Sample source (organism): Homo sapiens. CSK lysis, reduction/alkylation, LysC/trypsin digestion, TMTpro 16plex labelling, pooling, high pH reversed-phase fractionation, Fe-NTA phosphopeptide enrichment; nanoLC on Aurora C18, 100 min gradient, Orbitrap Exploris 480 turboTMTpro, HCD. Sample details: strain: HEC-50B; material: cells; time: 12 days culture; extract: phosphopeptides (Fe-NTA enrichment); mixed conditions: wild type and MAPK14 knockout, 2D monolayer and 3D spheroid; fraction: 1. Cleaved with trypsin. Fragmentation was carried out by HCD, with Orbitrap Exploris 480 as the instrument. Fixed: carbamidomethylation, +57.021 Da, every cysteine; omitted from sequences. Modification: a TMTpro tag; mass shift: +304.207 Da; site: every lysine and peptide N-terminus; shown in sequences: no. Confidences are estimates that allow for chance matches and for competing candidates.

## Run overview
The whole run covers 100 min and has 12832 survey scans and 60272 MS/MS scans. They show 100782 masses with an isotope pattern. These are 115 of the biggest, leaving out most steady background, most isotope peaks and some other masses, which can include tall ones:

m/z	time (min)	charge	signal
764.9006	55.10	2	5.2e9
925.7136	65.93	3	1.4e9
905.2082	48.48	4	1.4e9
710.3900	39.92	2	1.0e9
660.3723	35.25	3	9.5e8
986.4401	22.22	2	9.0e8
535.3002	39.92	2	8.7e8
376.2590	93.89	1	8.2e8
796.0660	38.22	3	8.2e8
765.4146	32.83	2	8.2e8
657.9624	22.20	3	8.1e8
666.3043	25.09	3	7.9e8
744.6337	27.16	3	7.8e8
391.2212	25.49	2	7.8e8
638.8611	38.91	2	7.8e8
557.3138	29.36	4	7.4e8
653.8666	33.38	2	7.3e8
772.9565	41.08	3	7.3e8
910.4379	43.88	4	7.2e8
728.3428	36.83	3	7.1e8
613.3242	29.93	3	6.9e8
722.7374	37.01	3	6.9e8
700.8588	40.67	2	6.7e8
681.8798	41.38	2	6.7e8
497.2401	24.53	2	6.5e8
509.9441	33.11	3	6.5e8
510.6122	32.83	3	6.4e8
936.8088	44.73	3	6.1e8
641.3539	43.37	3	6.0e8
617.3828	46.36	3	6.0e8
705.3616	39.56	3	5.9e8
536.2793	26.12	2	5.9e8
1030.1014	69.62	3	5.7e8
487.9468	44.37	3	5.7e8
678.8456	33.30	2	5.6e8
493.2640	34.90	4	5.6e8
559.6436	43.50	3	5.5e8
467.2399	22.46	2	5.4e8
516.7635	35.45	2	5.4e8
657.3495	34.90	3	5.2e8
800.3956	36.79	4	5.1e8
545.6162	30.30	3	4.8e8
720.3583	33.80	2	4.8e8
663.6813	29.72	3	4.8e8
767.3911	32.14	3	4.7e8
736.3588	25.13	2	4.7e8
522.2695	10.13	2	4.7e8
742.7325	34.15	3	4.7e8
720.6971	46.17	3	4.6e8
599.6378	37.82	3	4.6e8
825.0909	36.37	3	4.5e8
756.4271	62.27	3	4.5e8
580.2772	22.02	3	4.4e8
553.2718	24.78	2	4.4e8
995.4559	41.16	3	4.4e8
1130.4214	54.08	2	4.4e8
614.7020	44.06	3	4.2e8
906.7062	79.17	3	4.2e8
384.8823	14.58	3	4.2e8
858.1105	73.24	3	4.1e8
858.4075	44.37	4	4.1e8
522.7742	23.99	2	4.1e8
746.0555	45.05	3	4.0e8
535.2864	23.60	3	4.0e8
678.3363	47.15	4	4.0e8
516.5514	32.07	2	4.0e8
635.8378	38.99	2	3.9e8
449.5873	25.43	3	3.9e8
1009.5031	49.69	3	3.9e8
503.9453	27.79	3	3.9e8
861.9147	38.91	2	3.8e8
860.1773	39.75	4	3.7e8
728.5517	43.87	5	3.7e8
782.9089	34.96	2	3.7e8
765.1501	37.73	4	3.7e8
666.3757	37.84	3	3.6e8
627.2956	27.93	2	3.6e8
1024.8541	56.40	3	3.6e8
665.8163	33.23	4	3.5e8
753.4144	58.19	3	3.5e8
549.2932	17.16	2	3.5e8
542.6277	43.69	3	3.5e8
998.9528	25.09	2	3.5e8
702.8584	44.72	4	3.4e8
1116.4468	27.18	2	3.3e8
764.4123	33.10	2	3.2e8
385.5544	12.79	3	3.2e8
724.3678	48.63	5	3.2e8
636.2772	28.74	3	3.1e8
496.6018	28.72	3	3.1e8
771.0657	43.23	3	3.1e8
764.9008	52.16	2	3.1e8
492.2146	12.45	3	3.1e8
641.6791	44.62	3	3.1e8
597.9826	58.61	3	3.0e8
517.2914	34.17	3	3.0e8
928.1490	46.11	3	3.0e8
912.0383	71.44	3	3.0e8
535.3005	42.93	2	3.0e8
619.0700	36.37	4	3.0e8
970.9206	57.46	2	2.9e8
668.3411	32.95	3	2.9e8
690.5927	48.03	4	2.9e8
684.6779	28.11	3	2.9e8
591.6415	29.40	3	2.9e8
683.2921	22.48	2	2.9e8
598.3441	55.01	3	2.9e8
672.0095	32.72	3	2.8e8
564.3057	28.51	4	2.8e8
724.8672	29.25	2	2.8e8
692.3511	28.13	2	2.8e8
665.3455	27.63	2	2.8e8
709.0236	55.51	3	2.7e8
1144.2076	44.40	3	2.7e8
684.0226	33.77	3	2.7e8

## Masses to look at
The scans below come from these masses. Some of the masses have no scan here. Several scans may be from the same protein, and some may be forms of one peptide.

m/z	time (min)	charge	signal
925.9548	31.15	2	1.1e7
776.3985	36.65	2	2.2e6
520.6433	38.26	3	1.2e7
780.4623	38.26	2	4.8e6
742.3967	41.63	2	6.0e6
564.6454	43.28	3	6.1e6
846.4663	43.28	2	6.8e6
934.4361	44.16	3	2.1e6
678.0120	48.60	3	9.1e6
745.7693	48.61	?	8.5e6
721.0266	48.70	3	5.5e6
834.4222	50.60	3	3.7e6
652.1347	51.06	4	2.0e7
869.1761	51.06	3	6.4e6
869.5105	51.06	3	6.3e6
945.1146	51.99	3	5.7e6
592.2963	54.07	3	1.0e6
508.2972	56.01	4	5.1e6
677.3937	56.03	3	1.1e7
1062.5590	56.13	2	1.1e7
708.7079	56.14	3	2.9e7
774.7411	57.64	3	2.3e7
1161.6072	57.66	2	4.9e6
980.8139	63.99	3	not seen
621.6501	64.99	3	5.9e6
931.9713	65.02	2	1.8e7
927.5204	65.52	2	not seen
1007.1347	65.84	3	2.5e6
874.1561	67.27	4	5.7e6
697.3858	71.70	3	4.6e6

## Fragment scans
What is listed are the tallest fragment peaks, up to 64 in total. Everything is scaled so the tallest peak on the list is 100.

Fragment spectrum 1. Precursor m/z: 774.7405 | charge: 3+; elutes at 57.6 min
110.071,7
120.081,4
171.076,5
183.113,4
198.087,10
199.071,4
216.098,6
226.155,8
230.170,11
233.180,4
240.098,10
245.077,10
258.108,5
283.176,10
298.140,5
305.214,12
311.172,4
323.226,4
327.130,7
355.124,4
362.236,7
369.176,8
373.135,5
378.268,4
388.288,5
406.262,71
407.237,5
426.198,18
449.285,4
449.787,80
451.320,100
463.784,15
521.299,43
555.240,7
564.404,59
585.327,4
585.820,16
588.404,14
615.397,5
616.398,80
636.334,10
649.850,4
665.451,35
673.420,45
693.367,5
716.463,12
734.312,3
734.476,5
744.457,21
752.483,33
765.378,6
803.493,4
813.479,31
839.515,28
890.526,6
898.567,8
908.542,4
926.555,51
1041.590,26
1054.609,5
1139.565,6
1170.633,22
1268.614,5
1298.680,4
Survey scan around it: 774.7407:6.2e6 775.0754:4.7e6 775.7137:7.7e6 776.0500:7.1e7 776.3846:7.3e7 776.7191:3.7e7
Fragment ions: y(1) at 451.320, y(2) at 564.404, y(3) at 665.451, y(4) at 752.483, y(5) at 839.515, y(6) at 926.555, y(7) at 1054.609, y(9) at 1298.680, b(1) at 406.262, b(3) at 616.398, b(4) at 673.420, b(5) at 744.457, b(8) at 1139.565, b(9) at 1268.614, y(4)-H2O at 734.476, y(6)-H2O at 908.542, b(6)-H3PO4 at 813.479, b(8)-H3PO4 at 1041.590, b(9)-H3PO4 at 1170.633, a(1) at 378.268, a(3) at 588.404, a(5) at 716.463, internal-QS-H2O at 198.087, internal-QS at 216.098, internal-EQ-H2O at 240.098, internal-DE at 245.077, internal-EQ at 258.108, internal-DEQ-H2O at 355.124, internal-DEQ at 373.135, intact tag at 305.214
Proposed sequence: TPLGAS[Phospho]LDEQSSSTLK
How sure: very high, 99%

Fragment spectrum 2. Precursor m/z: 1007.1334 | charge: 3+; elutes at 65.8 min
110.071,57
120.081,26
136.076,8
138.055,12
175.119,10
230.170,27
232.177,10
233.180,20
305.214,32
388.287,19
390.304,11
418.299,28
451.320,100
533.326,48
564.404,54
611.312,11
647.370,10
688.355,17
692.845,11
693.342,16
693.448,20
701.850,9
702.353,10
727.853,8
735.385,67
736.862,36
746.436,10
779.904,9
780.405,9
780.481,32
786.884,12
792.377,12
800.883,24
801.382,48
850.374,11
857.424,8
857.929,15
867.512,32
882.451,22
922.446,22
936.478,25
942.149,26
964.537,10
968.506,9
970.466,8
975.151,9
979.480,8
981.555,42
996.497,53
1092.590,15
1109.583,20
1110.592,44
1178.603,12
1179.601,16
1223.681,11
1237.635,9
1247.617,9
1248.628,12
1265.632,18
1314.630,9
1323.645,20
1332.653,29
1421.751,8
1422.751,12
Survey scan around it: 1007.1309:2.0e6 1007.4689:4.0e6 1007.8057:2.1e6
Fragment ions: y(1) at 451.320, y(2) at 564.404, y(3) at 693.448, y(4) at 780.481, y(5) at 867.512, y(6) at 981.555, y(7) at 1110.592, y(8) at 1223.681, b(1) at 418.299, b(2) at 533.326, b(4) at 735.385, b(5) at 882.451, b(6) at 996.497, b(7) at 1109.583, y(6)-NH3 at 964.537, y(7)-H2O at 1092.590, y(10)-H3PO4 at 1421.751, y(11)-H3PO4 2+ at 779.904, b(8)-H3PO4 at 1178.603, b(9)-H3PO4 at 1265.632, b(10)-H3PO4 2+ at 701.850, a(1) at 390.304, a(6) at 968.506, imm(H) at 110.071, imm(F) at 120.081, intact tag at 305.214, b(10)-H3PO4 2+ isotope at 702.353, y(11)-H3PO4 2+ isotope at 780.405, b(8)-H3PO4 isotope at 1179.601, y(10)-H3PO4 isotope at 1422.751
Proposed sequence: LDSDFNIS[Phospho]SHS[Phospho]ELENSSELK
How sure: low, 60%
Lower-ranked matches: LDSDFNISS[Phospho]HS[Phospho]ELENSSELK, very low, 35%

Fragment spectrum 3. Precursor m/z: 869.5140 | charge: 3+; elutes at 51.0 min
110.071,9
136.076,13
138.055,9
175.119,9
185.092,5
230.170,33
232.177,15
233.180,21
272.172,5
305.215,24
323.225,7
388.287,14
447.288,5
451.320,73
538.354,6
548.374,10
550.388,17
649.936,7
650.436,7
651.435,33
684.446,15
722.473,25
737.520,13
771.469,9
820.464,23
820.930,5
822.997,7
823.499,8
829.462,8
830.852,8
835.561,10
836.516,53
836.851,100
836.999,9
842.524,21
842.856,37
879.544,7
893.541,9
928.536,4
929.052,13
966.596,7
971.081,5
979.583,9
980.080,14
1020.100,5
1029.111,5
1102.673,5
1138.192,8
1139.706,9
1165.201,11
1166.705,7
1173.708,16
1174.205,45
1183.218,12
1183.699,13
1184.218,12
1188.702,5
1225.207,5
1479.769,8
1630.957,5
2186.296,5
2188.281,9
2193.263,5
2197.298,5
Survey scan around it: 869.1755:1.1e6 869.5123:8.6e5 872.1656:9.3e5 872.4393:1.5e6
Fragment ions: y(1) at 451.320, y(2) at 550.388, y(3) at 651.435, y(4) at 722.473, y(5) at 835.561, y(6) at 966.596, b(1) at 737.520, b(3) 2+ at 649.936, b(6) 2+ at 820.464, b(4)-H3PO4 2+ at 684.446, b(6)-H3PO4 2+ at 771.469, b(7)-H3PO4 2+ at 836.999, b(8)-H3PO4 2+ at 893.541, b(9)-H3PO4 2+ at 929.052, b(10)-H3PO4 2+ at 979.583, b(11)-H3PO4 2+ at 1029.111, p-H3PO4 3+ at 836.516, intact tag at 305.215, b(3) 2+ isotope at 650.436, p-H3PO4 3+ isotope at 836.851, b(10)-H3PO4 2+ isotope at 980.080
Proposed sequence: KKES[Phospho]SSMLATVK via the M+1 peak
How sure: high, 90%

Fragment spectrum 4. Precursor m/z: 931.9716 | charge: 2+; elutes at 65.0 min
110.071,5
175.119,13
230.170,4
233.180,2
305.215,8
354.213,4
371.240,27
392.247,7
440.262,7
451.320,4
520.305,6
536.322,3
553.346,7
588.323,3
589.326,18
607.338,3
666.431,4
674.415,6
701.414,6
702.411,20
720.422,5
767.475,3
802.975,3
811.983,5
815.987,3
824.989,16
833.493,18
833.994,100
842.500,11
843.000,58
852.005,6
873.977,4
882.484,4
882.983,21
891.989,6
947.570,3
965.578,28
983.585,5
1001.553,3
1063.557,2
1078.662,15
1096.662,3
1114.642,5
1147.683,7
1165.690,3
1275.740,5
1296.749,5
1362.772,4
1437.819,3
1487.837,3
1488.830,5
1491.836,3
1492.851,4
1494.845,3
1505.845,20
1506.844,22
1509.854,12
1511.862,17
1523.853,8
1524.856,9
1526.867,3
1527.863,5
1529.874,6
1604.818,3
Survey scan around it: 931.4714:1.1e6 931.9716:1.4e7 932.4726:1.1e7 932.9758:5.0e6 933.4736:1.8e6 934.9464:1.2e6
Fragment ions: y(1) at 175.119, y(3) at 371.240, y(9) at 1063.557, b(1) at 392.247, b(2) at 520.305, y(3)-NH3 at 354.213, y(4)-H3PO4 at 440.262, y(5)-H3PO4 at 553.346, y(6)-H3PO4 at 666.431, y(7)-H3PO4 at 767.475, y(9)-H3PO4 at 965.578, y(10)-H3PO4 at 1078.662, b(3)-H3PO4 at 589.326, b(4)-H3PO4 at 702.411, b(7)-H3PO4 at 1001.553, b(8)-H3PO4 at 1114.642, p-H3PO4 2+ at 882.983, intact tag at 305.215
Proposed sequence: SQS[Phospho]LPTTLLS[Phospho]PVR
How sure: very high, 98%

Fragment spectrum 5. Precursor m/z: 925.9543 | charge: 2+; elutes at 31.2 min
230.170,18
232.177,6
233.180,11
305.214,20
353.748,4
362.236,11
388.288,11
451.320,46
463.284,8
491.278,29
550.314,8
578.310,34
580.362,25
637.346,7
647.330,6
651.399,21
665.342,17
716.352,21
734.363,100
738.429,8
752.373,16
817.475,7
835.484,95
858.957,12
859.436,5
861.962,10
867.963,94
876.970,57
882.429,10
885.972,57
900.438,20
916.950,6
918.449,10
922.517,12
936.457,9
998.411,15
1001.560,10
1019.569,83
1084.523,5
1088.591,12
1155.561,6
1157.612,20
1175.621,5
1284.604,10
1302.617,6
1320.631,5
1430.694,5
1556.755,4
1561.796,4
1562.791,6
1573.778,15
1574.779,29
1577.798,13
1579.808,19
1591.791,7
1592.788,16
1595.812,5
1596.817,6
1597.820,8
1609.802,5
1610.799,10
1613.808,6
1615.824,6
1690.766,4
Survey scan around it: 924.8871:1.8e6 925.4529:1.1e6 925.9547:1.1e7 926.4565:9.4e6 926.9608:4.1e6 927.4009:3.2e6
Fragment ions: y(1) at 451.320, y(2) at 580.362, y(3) at 651.399, y(4) at 738.429, y(5) at 835.484, y(6) at 922.517, y(7) at 1019.569, b(1) at 362.236, b(2) at 491.278, b(3) at 578.310, b(4) at 665.342, y(5)-H2O at 817.475, y(7)-H2O at 1001.560, y(8)-H3PO4 at 1088.591, y(9)-H3PO4 at 1175.621, b(4)-H2O at 647.330, b(5)-H3PO4 at 734.363, b(7)-H3PO4 at 918.449, b(7)-H2O at 998.411, b(11)-H3PO4 at 1302.617, a(2) at 463.284, a(3) at 550.314, a(4) at 637.346, p-H3PO4 2+ at 876.970, p-H2O 2+ at 916.950, intact tag at 305.214
Proposed sequence: GESSS[Phospho]PSPSAEK
How sure: very high, 98%

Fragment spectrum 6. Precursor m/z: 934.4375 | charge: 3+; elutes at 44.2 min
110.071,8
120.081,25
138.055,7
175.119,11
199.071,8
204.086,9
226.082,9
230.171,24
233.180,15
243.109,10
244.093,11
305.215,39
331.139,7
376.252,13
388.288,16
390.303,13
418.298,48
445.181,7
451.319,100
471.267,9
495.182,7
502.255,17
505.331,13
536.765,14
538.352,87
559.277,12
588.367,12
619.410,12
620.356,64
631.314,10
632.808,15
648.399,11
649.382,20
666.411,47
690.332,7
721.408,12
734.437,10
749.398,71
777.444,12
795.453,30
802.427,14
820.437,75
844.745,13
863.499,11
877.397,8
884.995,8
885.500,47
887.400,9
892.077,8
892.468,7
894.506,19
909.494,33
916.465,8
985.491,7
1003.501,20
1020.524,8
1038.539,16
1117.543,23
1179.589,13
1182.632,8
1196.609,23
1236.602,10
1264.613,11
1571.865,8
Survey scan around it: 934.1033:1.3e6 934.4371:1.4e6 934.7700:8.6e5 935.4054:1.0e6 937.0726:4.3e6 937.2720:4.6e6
Fragment ions: y(1) at 451.319, y(2) at 538.352, y(3) at 666.411, y(4) at 795.453, y(5) at 909.494, y(6) at 1038.539, y(8) at 1196.609, b(1) at 418.298, b(2) at 505.331, b(3) at 620.356, b(4) at 749.398, b(5) at 820.437, y(3)-H2O at 648.399, y(3)-NH3 at 649.382, y(4)-H2O at 777.444, y(5)-NH3 at 892.468, y(6)-H2O at 1020.524, y(8)-NH3 at 1179.589, b(5)-H2O at 802.427, b(6)-H2O at 916.465, b(7)-H3PO4 at 1003.501, b(8)-H3PO4 at 1117.543, b(9)-H3PO4 at 1264.613, a(1) at 390.303, a(4) at 721.408, internal-EN-H2O at 226.082, internal-NQ at 243.109, internal-EN at 244.093, imm(F) at 120.081, intact tag at 305.215
Proposed sequence: ISDEANS[Phospho]NFNQGTENEQSK via the M+1 peak
How sure: high, 95%

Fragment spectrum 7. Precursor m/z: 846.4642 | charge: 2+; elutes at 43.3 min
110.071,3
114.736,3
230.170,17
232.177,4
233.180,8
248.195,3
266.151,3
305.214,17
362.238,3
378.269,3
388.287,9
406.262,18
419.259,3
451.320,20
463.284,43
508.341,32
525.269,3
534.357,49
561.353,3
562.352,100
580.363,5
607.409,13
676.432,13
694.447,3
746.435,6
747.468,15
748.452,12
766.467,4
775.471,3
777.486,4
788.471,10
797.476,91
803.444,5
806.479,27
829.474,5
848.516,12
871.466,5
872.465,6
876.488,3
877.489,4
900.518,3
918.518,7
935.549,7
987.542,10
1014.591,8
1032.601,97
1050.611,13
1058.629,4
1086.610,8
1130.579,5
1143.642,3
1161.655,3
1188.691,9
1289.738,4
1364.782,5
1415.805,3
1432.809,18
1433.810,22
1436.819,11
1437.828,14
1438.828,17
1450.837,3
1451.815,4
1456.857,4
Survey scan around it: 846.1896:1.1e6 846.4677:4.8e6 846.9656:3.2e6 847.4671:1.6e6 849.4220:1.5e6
Fragment ions: y(1) at 451.320, y(2) at 508.341, y(3) at 607.409, y(8) at 1130.579, b(1) at 406.262, b(2) at 463.284, b(3) at 562.352, b(5) at 746.435, b(7) at 918.518, y(4)-H3PO4 at 676.432, y(5)-H3PO4 at 747.468, y(6)-H3PO4 at 848.516, y(7)-H3PO4 at 935.549, y(8)-H3PO4 at 1032.601, y(10)-H3PO4 at 1188.691, b(6)-H2O at 829.474, b(7)-H2O at 900.518, b(8)-H3PO4 at 987.542, b(9)-H3PO4 at 1086.610, b(10)-H3PO4 at 1143.642, a(1) at 378.269, a(3) at 534.357, p-H3PO4 2+ at 797.476, intact tag at 305.214
Proposed sequence: TGVPSTAS[Phospho]VGK
How sure: very high, 99%

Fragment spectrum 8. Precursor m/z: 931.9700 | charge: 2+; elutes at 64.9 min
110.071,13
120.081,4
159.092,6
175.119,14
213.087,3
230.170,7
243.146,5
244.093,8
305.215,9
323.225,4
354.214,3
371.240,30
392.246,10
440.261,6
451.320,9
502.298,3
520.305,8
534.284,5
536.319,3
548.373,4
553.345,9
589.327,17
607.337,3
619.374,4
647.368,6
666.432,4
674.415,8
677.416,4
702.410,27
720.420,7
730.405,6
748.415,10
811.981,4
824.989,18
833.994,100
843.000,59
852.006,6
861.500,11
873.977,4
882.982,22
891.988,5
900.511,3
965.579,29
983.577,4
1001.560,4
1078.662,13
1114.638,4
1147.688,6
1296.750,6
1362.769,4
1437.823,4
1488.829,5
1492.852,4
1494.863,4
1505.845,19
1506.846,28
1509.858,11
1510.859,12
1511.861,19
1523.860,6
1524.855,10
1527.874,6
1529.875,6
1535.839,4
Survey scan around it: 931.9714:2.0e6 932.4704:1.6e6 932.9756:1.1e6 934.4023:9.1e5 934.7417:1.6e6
Same precursor as scan 4 and at about the same time. Recurring here: that scan's b(1), b(2), y(1) and y(3).
Fragment ions: y(1) at 175.119, y(3) at 371.240, b(1) at 392.246, b(2) at 520.305, y(3)-NH3 at 354.214, y(4)-H3PO4 at 440.261, y(5)-H3PO4 at 553.345, y(6)-H3PO4 at 666.432, y(9)-H3PO4 at 965.579, y(10)-H3PO4 at 1078.662, b(2)-H2O at 502.298, b(3)-H3PO4 at 589.327, b(4)-H3PO4 at 702.410, b(6)-H3PO4 at 900.511, b(7)-H3PO4 at 1001.560, b(8)-H3PO4 at 1114.638, p-H3PO4 2+ at 882.982, intact tag at 305.215
Proposed sequence: SQS[Phospho]LPTTLLS[Phospho]PVR
How sure: high, 90%

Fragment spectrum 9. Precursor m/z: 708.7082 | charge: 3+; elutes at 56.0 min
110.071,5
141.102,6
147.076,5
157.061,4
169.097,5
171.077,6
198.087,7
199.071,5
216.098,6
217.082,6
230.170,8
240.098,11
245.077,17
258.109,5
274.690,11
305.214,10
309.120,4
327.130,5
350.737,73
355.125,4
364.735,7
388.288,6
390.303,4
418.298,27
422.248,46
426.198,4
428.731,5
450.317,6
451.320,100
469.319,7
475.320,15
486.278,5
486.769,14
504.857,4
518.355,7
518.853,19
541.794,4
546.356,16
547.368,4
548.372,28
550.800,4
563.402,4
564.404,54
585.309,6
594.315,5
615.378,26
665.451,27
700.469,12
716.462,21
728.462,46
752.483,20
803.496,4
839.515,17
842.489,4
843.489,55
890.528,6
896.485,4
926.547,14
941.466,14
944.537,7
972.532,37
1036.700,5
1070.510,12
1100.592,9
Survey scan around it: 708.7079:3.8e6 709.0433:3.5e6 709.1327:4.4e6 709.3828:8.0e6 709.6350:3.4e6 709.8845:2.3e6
Against scan 1, the neutral mass is about 198.10 Da lighter. Shared peaks include that scan's y(1), y(2), y(3), y(4), y(5) and y(6). Shifted by that mass: that scan's b(3) to 418.298 (b(1) here), b(4) to 475.320 (b(2) here), b(5) to 546.356 (b(3) here), b(8) to 941.466 (b(6) here), b(9) to 1070.510 (b(7) here).
Fragment ions: y(1) at 451.320, y(2) at 564.404, y(3) at 665.451, y(4) at 752.483, y(5) at 839.515, y(6) at 926.547, b(1) at 418.298, b(2) at 475.320, b(3) at 546.356, b(6) at 941.466, b(7) at 1070.510, b(4)-H3PO4 at 615.378, b(5)-H3PO4 at 728.462, b(6)-H3PO4 at 843.489, b(7)-H3PO4 at 972.532, b(8)-H3PO4 at 1100.592, a(1) at 390.303, internal-QS-H2O at 198.087, internal-QS at 216.098, internal-DE-CO at 217.082, internal-EQ-H2O at 240.098, internal-DE at 245.077, internal-EQ at 258.109, intact tag at 305.214
Proposed sequence: LGAS[Phospho]LDEQSSSTLK
How sure: very high, 99%

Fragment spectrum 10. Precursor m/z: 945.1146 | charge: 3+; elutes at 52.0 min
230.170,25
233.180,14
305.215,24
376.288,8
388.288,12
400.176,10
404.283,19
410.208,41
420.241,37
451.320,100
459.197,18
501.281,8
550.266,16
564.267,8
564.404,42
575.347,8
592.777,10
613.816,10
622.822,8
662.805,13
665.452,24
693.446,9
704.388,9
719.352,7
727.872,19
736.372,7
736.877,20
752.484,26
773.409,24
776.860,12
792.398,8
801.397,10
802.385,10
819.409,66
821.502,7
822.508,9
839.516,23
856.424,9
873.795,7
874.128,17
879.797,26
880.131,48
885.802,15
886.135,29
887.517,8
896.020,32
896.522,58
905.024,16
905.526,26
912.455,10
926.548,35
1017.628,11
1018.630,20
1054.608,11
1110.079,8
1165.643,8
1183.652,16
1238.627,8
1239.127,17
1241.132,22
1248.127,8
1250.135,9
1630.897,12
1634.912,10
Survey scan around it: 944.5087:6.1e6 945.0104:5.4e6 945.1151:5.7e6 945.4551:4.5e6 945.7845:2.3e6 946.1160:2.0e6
Compared with scan 1, the neutral mass is about 511.12 Da heavier. Recurring here: scan 1's y(1), y(2), y(3), y(4), y(5), y(6) and y(7).
Fragment ions: y(1) at 451.320, y(2) at 564.404, y(3) at 665.452, y(4) at 752.484, y(5) at 839.516, y(6) at 926.548, y(7) at 1054.608, y(8) at 1183.652, b(1) at 420.241, b(3) at 736.372, b(4) 2+ at 459.197, b(6) 2+ at 564.267, b(7) 2+ at 592.777, y(5)-H2O at 821.502, y(8)-H2O at 1165.643, b(3)-NH3 at 719.352, b(4)-H3PO4 at 819.409, b(4)-H3PO4 2+ at 410.208, b(9)-H3PO4 2+ at 662.805, b(11)-H3PO4 2+ at 776.860, p-H3PO4 3+ at 912.455, intact tag at 305.215
Proposed sequence: DCRT[Phospho]PLGAS[Phospho]LDEQSSSTLK
How sure: very high, 99%

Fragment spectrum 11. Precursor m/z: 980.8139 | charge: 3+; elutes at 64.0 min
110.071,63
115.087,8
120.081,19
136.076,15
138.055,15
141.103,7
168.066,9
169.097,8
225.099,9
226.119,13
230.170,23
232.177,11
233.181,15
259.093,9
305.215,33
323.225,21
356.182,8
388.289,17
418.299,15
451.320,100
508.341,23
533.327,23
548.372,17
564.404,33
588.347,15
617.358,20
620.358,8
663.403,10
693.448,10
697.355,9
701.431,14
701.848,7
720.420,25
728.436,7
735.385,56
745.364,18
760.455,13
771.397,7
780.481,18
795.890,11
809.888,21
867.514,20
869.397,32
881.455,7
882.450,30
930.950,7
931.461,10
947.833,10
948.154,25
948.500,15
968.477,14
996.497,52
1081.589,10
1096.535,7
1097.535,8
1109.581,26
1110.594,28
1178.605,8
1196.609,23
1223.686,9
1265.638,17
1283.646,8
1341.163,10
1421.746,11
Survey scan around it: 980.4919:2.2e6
Fragment ions: y(1) at 451.320, y(2) at 564.404, y(3) at 693.448, y(4) at 780.481, y(5) at 867.514, y(7) at 1110.594, y(8) at 1223.686, b(1) at 418.299, b(2) at 533.327, b(3) at 620.358, b(4) at 735.385, b(5) at 882.450, b(6) at 996.497, b(7) at 1109.581, b(8) at 1196.609, b(9) at 1283.646, y(10)-H3PO4 at 1421.746, b(8)-H2O at 1178.605, b(9)-H2O at 1265.638, b(10)-H2O 2+ at 701.848, b(11)-H3PO4 2+ at 745.364, b(12)-H3PO4 2+ at 809.888, b(14)-H3PO4 2+ at 930.950, a(7) at 1081.589, internal-SH at 225.099, imm(H) at 110.071, imm(F) at 120.081, intact tag at 305.215
Proposed sequence: LDSDFNISSHS[Phospho]ELENSSELK via the M+1 peak
How sure: high, 90%

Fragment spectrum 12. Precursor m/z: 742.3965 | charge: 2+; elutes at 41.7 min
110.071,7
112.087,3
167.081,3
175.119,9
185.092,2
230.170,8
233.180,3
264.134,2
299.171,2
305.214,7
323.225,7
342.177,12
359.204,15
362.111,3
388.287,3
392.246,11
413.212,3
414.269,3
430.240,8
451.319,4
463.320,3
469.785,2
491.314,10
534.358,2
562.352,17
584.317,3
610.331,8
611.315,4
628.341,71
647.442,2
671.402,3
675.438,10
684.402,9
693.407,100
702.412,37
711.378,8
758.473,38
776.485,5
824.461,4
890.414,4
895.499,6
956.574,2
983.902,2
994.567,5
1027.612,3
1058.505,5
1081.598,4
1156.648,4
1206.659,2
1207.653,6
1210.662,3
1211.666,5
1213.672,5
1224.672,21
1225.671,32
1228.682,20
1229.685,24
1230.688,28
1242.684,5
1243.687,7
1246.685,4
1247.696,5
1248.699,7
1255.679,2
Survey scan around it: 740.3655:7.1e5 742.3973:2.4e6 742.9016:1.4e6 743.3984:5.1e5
Fragment ions: y(1) at 175.119, y(3) at 359.204, y(4) at 430.240, y(6) at 628.341, b(1) at 392.246, b(2) at 491.314, b(3) at 562.352, b(4) at 675.438, y(3)-NH3 at 342.177, y(4)-NH3 at 413.212, y(6)-H2O at 610.331, y(6)-NH3 at 611.315, y(7)-H3PO4 at 711.378, y(8)-H3PO4 at 824.461, y(9)-H3PO4 at 895.499, y(10)-H3PO4 at 994.567, b(5)-H3PO4 at 758.473, b(7)-H3PO4 at 956.574, b(8)-H3PO4 at 1027.612, a(2) at 463.320, a(3) at 534.358, a(4) at 647.442, p-H3PO4 2+ at 693.407, internal-PS-H2O at 167.081, internal-PS at 185.092, imm(R-NH3) at 112.087, intact tag at 305.214
Proposed sequence: SVALT[Phospho]PTAPSR
How sure: very high, 99%

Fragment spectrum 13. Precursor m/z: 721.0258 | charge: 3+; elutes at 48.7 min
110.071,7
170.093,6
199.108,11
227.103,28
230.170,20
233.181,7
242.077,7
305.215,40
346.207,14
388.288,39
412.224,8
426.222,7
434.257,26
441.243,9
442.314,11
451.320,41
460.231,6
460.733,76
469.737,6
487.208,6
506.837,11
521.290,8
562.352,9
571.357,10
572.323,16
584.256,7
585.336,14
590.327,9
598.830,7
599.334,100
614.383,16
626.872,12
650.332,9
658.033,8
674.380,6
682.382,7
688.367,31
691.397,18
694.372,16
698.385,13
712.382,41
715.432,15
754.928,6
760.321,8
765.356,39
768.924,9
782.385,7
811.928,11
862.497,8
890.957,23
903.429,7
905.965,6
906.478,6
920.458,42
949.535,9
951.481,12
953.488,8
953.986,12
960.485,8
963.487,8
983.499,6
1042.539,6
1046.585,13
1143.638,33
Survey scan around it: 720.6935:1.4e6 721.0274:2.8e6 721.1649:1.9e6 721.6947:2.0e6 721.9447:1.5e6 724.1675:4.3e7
Fragment ions: y(1) at 451.320, y(2) at 614.383, y(3) at 715.432, y(4) at 862.497, y(5) at 949.535, y(6) at 1046.585, y(7) at 1143.638, y(7) 2+ at 572.323, b(1) at 434.257, b(3) 2+ at 346.207, b(4) 2+ at 426.222, b(3)-NH3 at 674.380, b(5)-H3PO4 at 920.458, b(5)-H3PO4 2+ at 460.733, p-H3PO4 3+ at 688.367, intact tag at 305.215
Proposed sequence: ETRCS[Phospho]PPSFTYK
How sure: very high, 99%

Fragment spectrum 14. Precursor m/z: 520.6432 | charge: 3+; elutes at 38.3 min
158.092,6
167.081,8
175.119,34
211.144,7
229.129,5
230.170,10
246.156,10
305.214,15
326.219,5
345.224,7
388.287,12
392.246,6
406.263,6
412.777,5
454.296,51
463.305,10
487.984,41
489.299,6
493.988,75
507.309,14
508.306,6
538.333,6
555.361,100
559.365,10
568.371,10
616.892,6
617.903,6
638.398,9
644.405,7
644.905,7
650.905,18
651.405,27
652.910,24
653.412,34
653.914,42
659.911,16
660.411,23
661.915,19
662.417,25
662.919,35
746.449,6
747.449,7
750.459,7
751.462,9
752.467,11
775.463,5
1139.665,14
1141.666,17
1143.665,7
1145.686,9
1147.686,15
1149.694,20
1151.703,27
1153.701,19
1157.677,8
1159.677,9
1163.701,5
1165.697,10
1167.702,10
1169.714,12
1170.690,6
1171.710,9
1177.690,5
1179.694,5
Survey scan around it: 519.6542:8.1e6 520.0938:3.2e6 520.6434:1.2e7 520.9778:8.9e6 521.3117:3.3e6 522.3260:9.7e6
Fragment ions: y(1) at 175.119, y(2) at 246.156, y(3) at 345.224, y(5) at 555.361, b(1) at 392.246, b(2) 2+ at 412.777, y(1)-NH3 at 158.092, y(2)-NH3 at 229.129, y(5)-NH3 at 538.333, y(6)-H3PO4 at 638.398, b(3)-H3PO4 2+ at 454.296, b(5)-H3PO4 2+ at 559.365, p-H3PO4 3+ at 487.984, intact tag at 305.214
Proposed sequence: SKT[Phospho]PLVAR
How sure: very high, 99%

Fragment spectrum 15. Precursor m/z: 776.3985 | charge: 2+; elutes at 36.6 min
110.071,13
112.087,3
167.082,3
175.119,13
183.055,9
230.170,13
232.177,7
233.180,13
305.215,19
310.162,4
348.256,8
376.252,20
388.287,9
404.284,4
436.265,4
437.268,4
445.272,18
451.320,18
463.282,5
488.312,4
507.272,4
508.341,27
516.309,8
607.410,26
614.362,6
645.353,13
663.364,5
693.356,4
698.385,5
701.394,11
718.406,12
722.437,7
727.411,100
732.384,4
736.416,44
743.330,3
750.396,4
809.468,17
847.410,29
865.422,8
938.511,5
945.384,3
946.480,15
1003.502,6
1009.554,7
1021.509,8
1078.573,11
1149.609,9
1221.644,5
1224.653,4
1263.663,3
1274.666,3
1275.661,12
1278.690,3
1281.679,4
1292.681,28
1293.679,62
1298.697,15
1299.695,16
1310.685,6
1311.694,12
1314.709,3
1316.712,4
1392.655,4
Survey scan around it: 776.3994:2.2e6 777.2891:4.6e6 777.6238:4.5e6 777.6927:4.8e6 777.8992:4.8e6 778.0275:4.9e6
Fragment ions: y(1) at 451.320, y(2) at 508.341, y(3) at 607.410, y(4) at 722.437, y(5) at 809.468, y(6) at 938.511, y(7) at 1009.554, b(1) at 376.252, b(4) at 743.330, b(6) at 945.384, y(8)-H3PO4 at 1078.573, b(2)-H3PO4 at 445.272, b(3)-H3PO4 at 516.309, b(4)-H3PO4 at 645.353, b(5)-H3PO4 at 732.384, b(6)-H3PO4 at 847.410, b(7)-H3PO4 at 946.480, b(8)-H3PO4 at 1003.502, a(1) at 348.256, p-H3PO4 2+ at 727.411, intact tag at 305.215
Proposed sequence: AS[Phospho]AESDVGK
How sure: very high, 99%

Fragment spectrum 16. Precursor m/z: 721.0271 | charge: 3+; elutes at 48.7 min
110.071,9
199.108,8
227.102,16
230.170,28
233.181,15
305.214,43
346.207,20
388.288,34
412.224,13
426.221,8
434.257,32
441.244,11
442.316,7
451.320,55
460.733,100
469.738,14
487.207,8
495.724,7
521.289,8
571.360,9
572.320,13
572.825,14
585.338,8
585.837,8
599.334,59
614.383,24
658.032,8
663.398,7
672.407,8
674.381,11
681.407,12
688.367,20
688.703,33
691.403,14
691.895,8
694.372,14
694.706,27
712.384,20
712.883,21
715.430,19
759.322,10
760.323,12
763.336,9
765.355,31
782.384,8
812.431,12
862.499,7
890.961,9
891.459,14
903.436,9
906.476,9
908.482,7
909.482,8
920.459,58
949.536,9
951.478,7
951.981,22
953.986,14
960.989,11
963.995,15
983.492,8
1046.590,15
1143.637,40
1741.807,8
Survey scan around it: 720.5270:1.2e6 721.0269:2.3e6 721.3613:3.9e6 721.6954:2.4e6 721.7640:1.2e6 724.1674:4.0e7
Same precursor as scan 13 and at about the same time. Shared peaks include that scan's y(1), y(2), y(3), y(4), y(5), y(6), y(7) and y(7) 2+.
Fragment ions: y(1) at 451.320, y(2) at 614.383, y(3) at 715.430, y(4) at 862.499, y(5) at 949.536, y(6) at 1046.590, y(7) at 1143.637, y(7) 2+ at 572.320, b(1) at 434.257, b(3) at 691.403, b(3) 2+ at 346.207, b(4) 2+ at 426.221, b(3)-NH3 at 674.381, b(5)-H3PO4 at 920.459, b(5)-H3PO4 2+ at 460.733, p-H3PO4 3+ at 688.367, intact tag at 305.214, y(7) 2+ isotope at 572.825, p-H3PO4 3+ isotope at 688.703
Proposed sequence: ETRCS[Phospho]PPSFTYK
How sure: very high, 99%

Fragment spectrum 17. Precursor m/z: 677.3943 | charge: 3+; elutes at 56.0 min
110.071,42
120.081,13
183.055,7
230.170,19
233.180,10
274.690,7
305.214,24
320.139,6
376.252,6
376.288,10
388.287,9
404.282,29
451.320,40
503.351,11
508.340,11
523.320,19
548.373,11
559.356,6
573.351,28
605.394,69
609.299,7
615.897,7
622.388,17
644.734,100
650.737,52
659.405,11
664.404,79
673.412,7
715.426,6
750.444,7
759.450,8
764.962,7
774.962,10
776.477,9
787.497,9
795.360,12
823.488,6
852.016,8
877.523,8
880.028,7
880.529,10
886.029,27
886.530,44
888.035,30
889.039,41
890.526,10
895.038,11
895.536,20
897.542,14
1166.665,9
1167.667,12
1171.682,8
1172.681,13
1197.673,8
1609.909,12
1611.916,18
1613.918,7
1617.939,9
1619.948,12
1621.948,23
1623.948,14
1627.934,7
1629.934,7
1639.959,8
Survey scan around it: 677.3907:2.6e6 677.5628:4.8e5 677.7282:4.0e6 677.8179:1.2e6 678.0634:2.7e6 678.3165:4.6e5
Fragment ions: y(1) at 451.320, y(2) at 508.340, y(3) at 605.394, b(1) at 404.282, b(2) at 503.351, b(5) at 776.477, b(6) at 890.526, b(8) 2+ at 573.351, y(5)-H3PO4 at 787.497, y(11)-H3PO4 2+ at 715.426, y(12)-H3PO4 2+ at 764.962, b(4)-H2O at 659.405, b(10)-H3PO4 2+ at 664.404, a(1) at 376.288, p-H3PO4 3+ at 644.734, intact tag at 305.214
Proposed sequence: VVSSVNVRLS[Phospho]PGK
How sure: very high, 99%

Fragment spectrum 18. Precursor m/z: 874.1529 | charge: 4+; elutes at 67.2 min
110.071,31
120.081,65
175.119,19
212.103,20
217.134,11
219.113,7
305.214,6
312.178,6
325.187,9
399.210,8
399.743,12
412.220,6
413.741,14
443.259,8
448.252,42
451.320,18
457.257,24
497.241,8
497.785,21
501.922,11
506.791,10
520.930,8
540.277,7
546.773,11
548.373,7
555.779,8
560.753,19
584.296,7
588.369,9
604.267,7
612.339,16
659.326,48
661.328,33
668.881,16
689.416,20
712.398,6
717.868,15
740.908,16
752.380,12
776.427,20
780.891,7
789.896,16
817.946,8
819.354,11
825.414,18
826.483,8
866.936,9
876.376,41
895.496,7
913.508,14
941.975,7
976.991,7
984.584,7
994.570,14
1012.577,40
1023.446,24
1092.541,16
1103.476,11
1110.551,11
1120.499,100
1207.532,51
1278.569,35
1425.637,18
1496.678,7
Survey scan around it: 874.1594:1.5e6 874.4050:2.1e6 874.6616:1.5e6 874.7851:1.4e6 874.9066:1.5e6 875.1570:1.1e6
Fragment ions: y(1) at 175.119, y(2) at 312.178, y(3) at 399.210, y(5) at 659.326, y(6) at 819.354, y(7) at 876.376, y(8) at 1023.446, y(9) at 1120.499, y(9) 2+ at 560.753, y(10) at 1207.532, y(10) 2+ at 604.267, y(11) at 1278.569, y(12) at 1425.637, y(13) at 1496.678, b(7) at 1110.551, b(7) 2+ at 555.779, b(9) 2+ at 661.328, b(10) 2+ at 717.868, b(12) 2+ at 789.896, b(13) 2+ at 825.414, y(9)-NH3 at 1103.476, b(3)-H3PO4 at 588.369, b(4)-H3PO4 at 689.416, b(5)-H3PO4 2+ at 413.741, b(6)-H3PO4 at 913.508, b(6)-H3PO4 2+ at 457.257, b(6)-H2O 2+ at 497.241, b(7)-H3PO4 at 1012.577, b(7)-H2O at 1092.541, b(7)-H3PO4 2+ at 506.791, b(7)-H2O 2+ at 546.773, b(9)-H3PO4 2+ at 612.339, b(10)-H3PO4 2+ at 668.881, b(11)-H3PO4 2+ at 712.398, b(11)-H2O 2+ at 752.380, b(12)-H3PO4 2+ at 740.908, b(12)-H2O 2+ at 780.891, b(13)-H3PO4 2+ at 776.427, b(14)-H2O 2+ at 866.936, internal-PN at 212.103, internal-AF at 219.113, internal-PNI at 325.187, internal-PNIS at 412.220, internal-PNISGA at 540.277, imm(H) at 110.071, imm(F) at 120.081, intact tag at 305.214
Proposed sequence: T[Phospho]LSTHSVPNISGATCSAFASPFGCPYSHR
How sure: low, 45%
Lower-ranked matches: TLS[Phospho]THSVPNISGATCSAFASPFGCPYSHR, low, 45%; TLST[Phospho]HSVPNISGATCSAFASPFGCPYSHR, very low, 10%

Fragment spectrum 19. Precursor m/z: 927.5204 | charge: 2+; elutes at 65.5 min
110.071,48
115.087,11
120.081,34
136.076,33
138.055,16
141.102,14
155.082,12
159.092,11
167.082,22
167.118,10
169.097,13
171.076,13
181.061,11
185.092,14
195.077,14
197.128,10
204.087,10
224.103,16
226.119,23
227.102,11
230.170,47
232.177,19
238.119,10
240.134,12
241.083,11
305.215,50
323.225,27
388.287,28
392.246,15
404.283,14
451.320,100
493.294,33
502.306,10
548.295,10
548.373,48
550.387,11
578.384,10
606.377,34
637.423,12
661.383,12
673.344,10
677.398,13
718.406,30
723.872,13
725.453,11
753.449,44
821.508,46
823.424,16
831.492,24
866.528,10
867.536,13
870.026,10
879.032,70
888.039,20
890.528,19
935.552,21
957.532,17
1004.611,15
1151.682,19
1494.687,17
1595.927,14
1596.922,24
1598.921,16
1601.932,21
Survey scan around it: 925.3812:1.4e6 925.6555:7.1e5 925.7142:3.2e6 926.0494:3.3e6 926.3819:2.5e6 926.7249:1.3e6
Fragment ions: y(1) at 451.320, y(2) at 550.387, y(3) at 637.423, y(5) at 821.508, b(1) at 392.246, b(2) at 493.294, b(3) at 606.377, b(4) at 753.449, b(5) at 866.528, y(6)-H3PO4 at 890.528, y(7)-H3PO4 2+ at 502.306, b(6)-H3PO4 at 935.552, a(3) at 578.384, a(4) at 725.453, imm(F) at 120.081, intact tag at 305.215
Proposed sequence: STIFIS[Phospho]PSSVK
How sure: very high, 99%

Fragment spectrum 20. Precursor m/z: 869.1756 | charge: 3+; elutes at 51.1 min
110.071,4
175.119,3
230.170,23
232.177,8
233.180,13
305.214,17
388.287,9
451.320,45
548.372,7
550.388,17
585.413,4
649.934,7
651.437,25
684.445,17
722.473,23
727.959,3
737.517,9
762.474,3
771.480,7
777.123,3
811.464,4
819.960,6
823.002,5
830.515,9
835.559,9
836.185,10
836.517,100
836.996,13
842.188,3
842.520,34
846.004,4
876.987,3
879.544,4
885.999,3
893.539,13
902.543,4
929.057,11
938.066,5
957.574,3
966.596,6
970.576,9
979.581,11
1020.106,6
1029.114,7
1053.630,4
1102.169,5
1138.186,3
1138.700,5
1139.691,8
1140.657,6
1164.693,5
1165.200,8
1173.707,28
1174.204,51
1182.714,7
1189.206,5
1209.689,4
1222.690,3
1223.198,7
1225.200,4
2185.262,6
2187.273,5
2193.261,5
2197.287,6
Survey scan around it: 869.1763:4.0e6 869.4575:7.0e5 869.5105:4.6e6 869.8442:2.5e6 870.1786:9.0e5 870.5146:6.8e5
Fragment ions: y(1) at 451.320, y(2) at 550.388, y(3) at 651.437, y(4) at 722.473, y(5) at 835.559, y(6) at 966.596, y(7) at 1053.630, y(8) at 1140.657, b(1) at 737.517, b(2) 2+ at 585.413, b(3) 2+ at 649.934, y(9)-H3PO4 at 1209.689, b(4)-H3PO4 2+ at 684.445, b(5)-H3PO4 2+ at 727.959, b(6)-H3PO4 2+ at 771.480, b(6)-H2O 2+ at 811.464, b(7)-H3PO4 2+ at 836.996, b(7)-H2O 2+ at 876.987, b(8)-H3PO4 2+ at 893.539, b(9)-H3PO4 2+ at 929.057, b(10)-H3PO4 2+ at 979.581, b(11)-H3PO4 2+ at 1029.114, p-H3PO4 3+ at 836.517, intact tag at 305.214
Proposed sequence: KKES[Phospho]SSMLATVK
How sure: very high, 98%

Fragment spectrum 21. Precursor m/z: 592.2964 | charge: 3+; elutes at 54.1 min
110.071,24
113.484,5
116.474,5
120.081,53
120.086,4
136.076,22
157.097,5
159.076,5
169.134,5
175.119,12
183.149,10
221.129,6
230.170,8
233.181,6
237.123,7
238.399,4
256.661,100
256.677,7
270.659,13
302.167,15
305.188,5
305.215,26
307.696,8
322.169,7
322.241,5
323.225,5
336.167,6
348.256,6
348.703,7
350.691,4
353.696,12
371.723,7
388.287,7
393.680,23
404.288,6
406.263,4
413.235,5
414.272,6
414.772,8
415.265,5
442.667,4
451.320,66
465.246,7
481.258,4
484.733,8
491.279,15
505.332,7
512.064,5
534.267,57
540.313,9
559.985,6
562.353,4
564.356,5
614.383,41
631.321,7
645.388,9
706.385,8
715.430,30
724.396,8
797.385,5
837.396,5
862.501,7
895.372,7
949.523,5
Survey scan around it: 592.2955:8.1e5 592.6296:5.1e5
Against scan 13, the neutral mass is about 386.19 Da lighter. The peaks in common include scan 13's y(1), y(2), y(3) and y(4).
Fragment ions: y(1) at 451.320, y(2) at 614.383, y(2) 2+ at 307.696, y(3) at 715.430, y(4) at 862.501, b(1) at 465.246, b(2)-H3PO4 at 534.267, b(3)-H3PO4 at 631.321, b(5)-H2O at 895.372, imm(F) at 120.081, imm(Y) at 136.076, intact tag at 305.215
Proposed sequence: CS[Phospho]PPSFTYK
How sure: very high, 99%

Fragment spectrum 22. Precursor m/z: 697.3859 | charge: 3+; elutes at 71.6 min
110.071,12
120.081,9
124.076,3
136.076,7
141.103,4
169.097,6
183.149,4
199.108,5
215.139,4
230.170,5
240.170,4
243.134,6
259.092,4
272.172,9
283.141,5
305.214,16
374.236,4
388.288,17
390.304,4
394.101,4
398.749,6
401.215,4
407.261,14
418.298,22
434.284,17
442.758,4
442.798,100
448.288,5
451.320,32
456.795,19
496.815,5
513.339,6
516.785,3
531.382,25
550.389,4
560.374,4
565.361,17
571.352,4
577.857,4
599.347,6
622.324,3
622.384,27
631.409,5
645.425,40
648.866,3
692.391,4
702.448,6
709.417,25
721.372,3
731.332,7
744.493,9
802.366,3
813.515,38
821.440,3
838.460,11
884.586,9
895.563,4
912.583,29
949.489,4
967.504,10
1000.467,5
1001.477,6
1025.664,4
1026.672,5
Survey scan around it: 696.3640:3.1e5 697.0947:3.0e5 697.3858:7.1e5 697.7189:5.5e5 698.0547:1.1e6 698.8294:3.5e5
Fragment ions: y(1) at 451.320, y(2) at 565.361, y(3) at 622.384, y(4) at 709.417, y(5) at 838.460, y(6) at 967.504, b(1) at 418.298, b(2) at 531.382, b(3) at 645.425, b(4) at 744.493, y(4)-NH3 at 692.391, y(5)-NH3 at 821.440, y(6)-H2O at 949.489, b(5)-H3PO4 at 813.515, b(6)-H3PO4 at 912.583, b(7)-H3PO4 at 1025.664, a(1) at 390.304, internal-IE-CO at 215.139, internal-IE at 243.134, internal-EE at 259.092, intact tag at 305.214
Proposed sequence: ILNVS[Phospho]VIEESGNK
How sure: very high, 99%

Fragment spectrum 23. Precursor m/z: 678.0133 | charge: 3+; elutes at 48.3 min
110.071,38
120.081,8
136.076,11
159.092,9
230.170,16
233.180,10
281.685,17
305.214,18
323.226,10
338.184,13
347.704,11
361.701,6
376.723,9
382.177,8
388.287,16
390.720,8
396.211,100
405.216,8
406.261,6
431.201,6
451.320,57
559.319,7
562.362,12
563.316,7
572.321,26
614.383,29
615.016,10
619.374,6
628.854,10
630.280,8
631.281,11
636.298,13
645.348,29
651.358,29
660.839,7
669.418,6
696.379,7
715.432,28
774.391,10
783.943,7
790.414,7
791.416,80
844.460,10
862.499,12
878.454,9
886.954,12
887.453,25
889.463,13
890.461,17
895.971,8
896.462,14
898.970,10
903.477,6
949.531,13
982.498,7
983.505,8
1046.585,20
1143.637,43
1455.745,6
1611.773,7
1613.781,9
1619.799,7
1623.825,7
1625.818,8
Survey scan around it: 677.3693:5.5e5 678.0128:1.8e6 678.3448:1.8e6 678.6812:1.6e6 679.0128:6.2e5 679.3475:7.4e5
Compared with scan 13, the neutral mass is about 129.04 Da lighter. The peaks in common include that scan's y(1), y(2), y(3), y(4), y(5), y(6), y(7) and y(7) 2+. Shifted by that mass, divided by the ion's charge: scan 13's b(3) 2+ to 281.685 (b(2) 2+ here), b(4) 2+ to 361.701 (b(3) 2+ here).
Fragment ions: y(1) at 451.320, y(2) at 614.383, y(3) at 715.432, y(4) at 862.499, y(5) at 949.531, y(6) at 1046.585, y(7) at 1143.637, y(7) 2+ at 572.321, b(1) at 406.261, b(2) at 562.362, b(2) 2+ at 281.685, b(3) 2+ at 361.701, y(7)-H2O 2+ at 563.316, b(4)-H3PO4 at 791.416, b(4)-H3PO4 2+ at 396.211, b(9)-H3PO4 2+ at 660.839, p-H3PO4 3+ at 645.348, imm(F) at 120.081, imm(Y) at 136.076, intact tag at 305.214
Proposed sequence: TRCS[Phospho]PPSFTYK
How sure: very high, 99%

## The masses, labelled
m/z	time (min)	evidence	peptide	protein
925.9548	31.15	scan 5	GESSS[Phospho]PSPSAEK	ITPRID2
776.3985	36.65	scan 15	AS[Phospho]AESDVGK	ITPRID2
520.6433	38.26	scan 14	SKT[Phospho]PLVAR	ITPRID2
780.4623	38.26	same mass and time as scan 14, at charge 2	SKT[Phospho]PLVAR	ITPRID2
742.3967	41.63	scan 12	SVALT[Phospho]PTAPSR	ITPRID2
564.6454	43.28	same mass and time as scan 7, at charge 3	TGVPSTAS[Phospho]VGK	ITPRID2
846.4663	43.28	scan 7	TGVPSTAS[Phospho]VGK	ITPRID2
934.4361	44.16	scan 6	ISDEANS[Phospho]NFNQGTENEQSK via the M+1 peak	ITPRID2
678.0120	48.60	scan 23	TRCS[Phospho]PPSFTYK	ITPRID2
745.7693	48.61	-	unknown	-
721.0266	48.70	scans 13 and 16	ETRCS[Phospho]PPSFTYK	ITPRID2
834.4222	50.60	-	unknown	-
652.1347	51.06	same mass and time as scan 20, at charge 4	KKES[Phospho]SSMLATVK	ITPRID2
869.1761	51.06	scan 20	KKES[Phospho]SSMLATVK	ITPRID2
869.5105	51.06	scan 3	KKES[Phospho]SSMLATVK via the M+1 peak	ITPRID2
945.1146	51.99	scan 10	DCRT[Phospho]PLGAS[Phospho]LDEQSSSTLK	ITPRID2
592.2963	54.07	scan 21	CS[Phospho]PPSFTYK	ITPRID2
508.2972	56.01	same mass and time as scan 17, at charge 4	VVSSVNVRLS[Phospho]PGK	ITPRID2
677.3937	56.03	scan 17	VVSSVNVRLS[Phospho]PGK	ITPRID2
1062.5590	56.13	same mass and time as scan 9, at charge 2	LGAS[Phospho]LDEQSSSTLK	ITPRID2
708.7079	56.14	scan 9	LGAS[Phospho]LDEQSSSTLK	ITPRID2
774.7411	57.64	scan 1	TPLGAS[Phospho]LDEQSSSTLK	ITPRID2
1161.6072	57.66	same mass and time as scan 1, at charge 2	TPLGAS[Phospho]LDEQSSSTLK	ITPRID2
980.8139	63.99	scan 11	LDSDFNISSHS[Phospho]ELENSSELK via the M+1 peak	ITPRID2
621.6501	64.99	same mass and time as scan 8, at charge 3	SQS[Phospho]LPTTLLS[Phospho]PVR	ITPRID2
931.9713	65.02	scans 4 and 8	SQS[Phospho]LPTTLLS[Phospho]PVR	ITPRID2
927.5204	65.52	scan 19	STIFIS[Phospho]PSSVK	ITPRID2
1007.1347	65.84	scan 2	LDSDFNIS[Phospho]SHS[Phospho]ELENSSELK (site uncertain)	ITPRID2
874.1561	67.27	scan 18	T[Phospho]LSTHSVPNISGATCSAFASPFGCPYSHR (site uncertain)	ITPRID2
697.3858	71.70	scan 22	ILNVS[Phospho]VIEESGNK	ITPRID2

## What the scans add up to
- Scans 1, 2, 3, 4, 5, 6, 7, 8, 9, 10, 11, 12, 13, 14, 15, 16, 17, 18, 19, 20, 21, 22 and 23: 19 peptides of Protein ITPRID2 (ITPRID2, P28290). These scans cover residues 84-102, 312-323, 326-338, 349-360, 379-397, 417-436, 640-648, 737-774, 798-808, 864-892, 1127-1145 and 1152-1162 of its 1259 residues.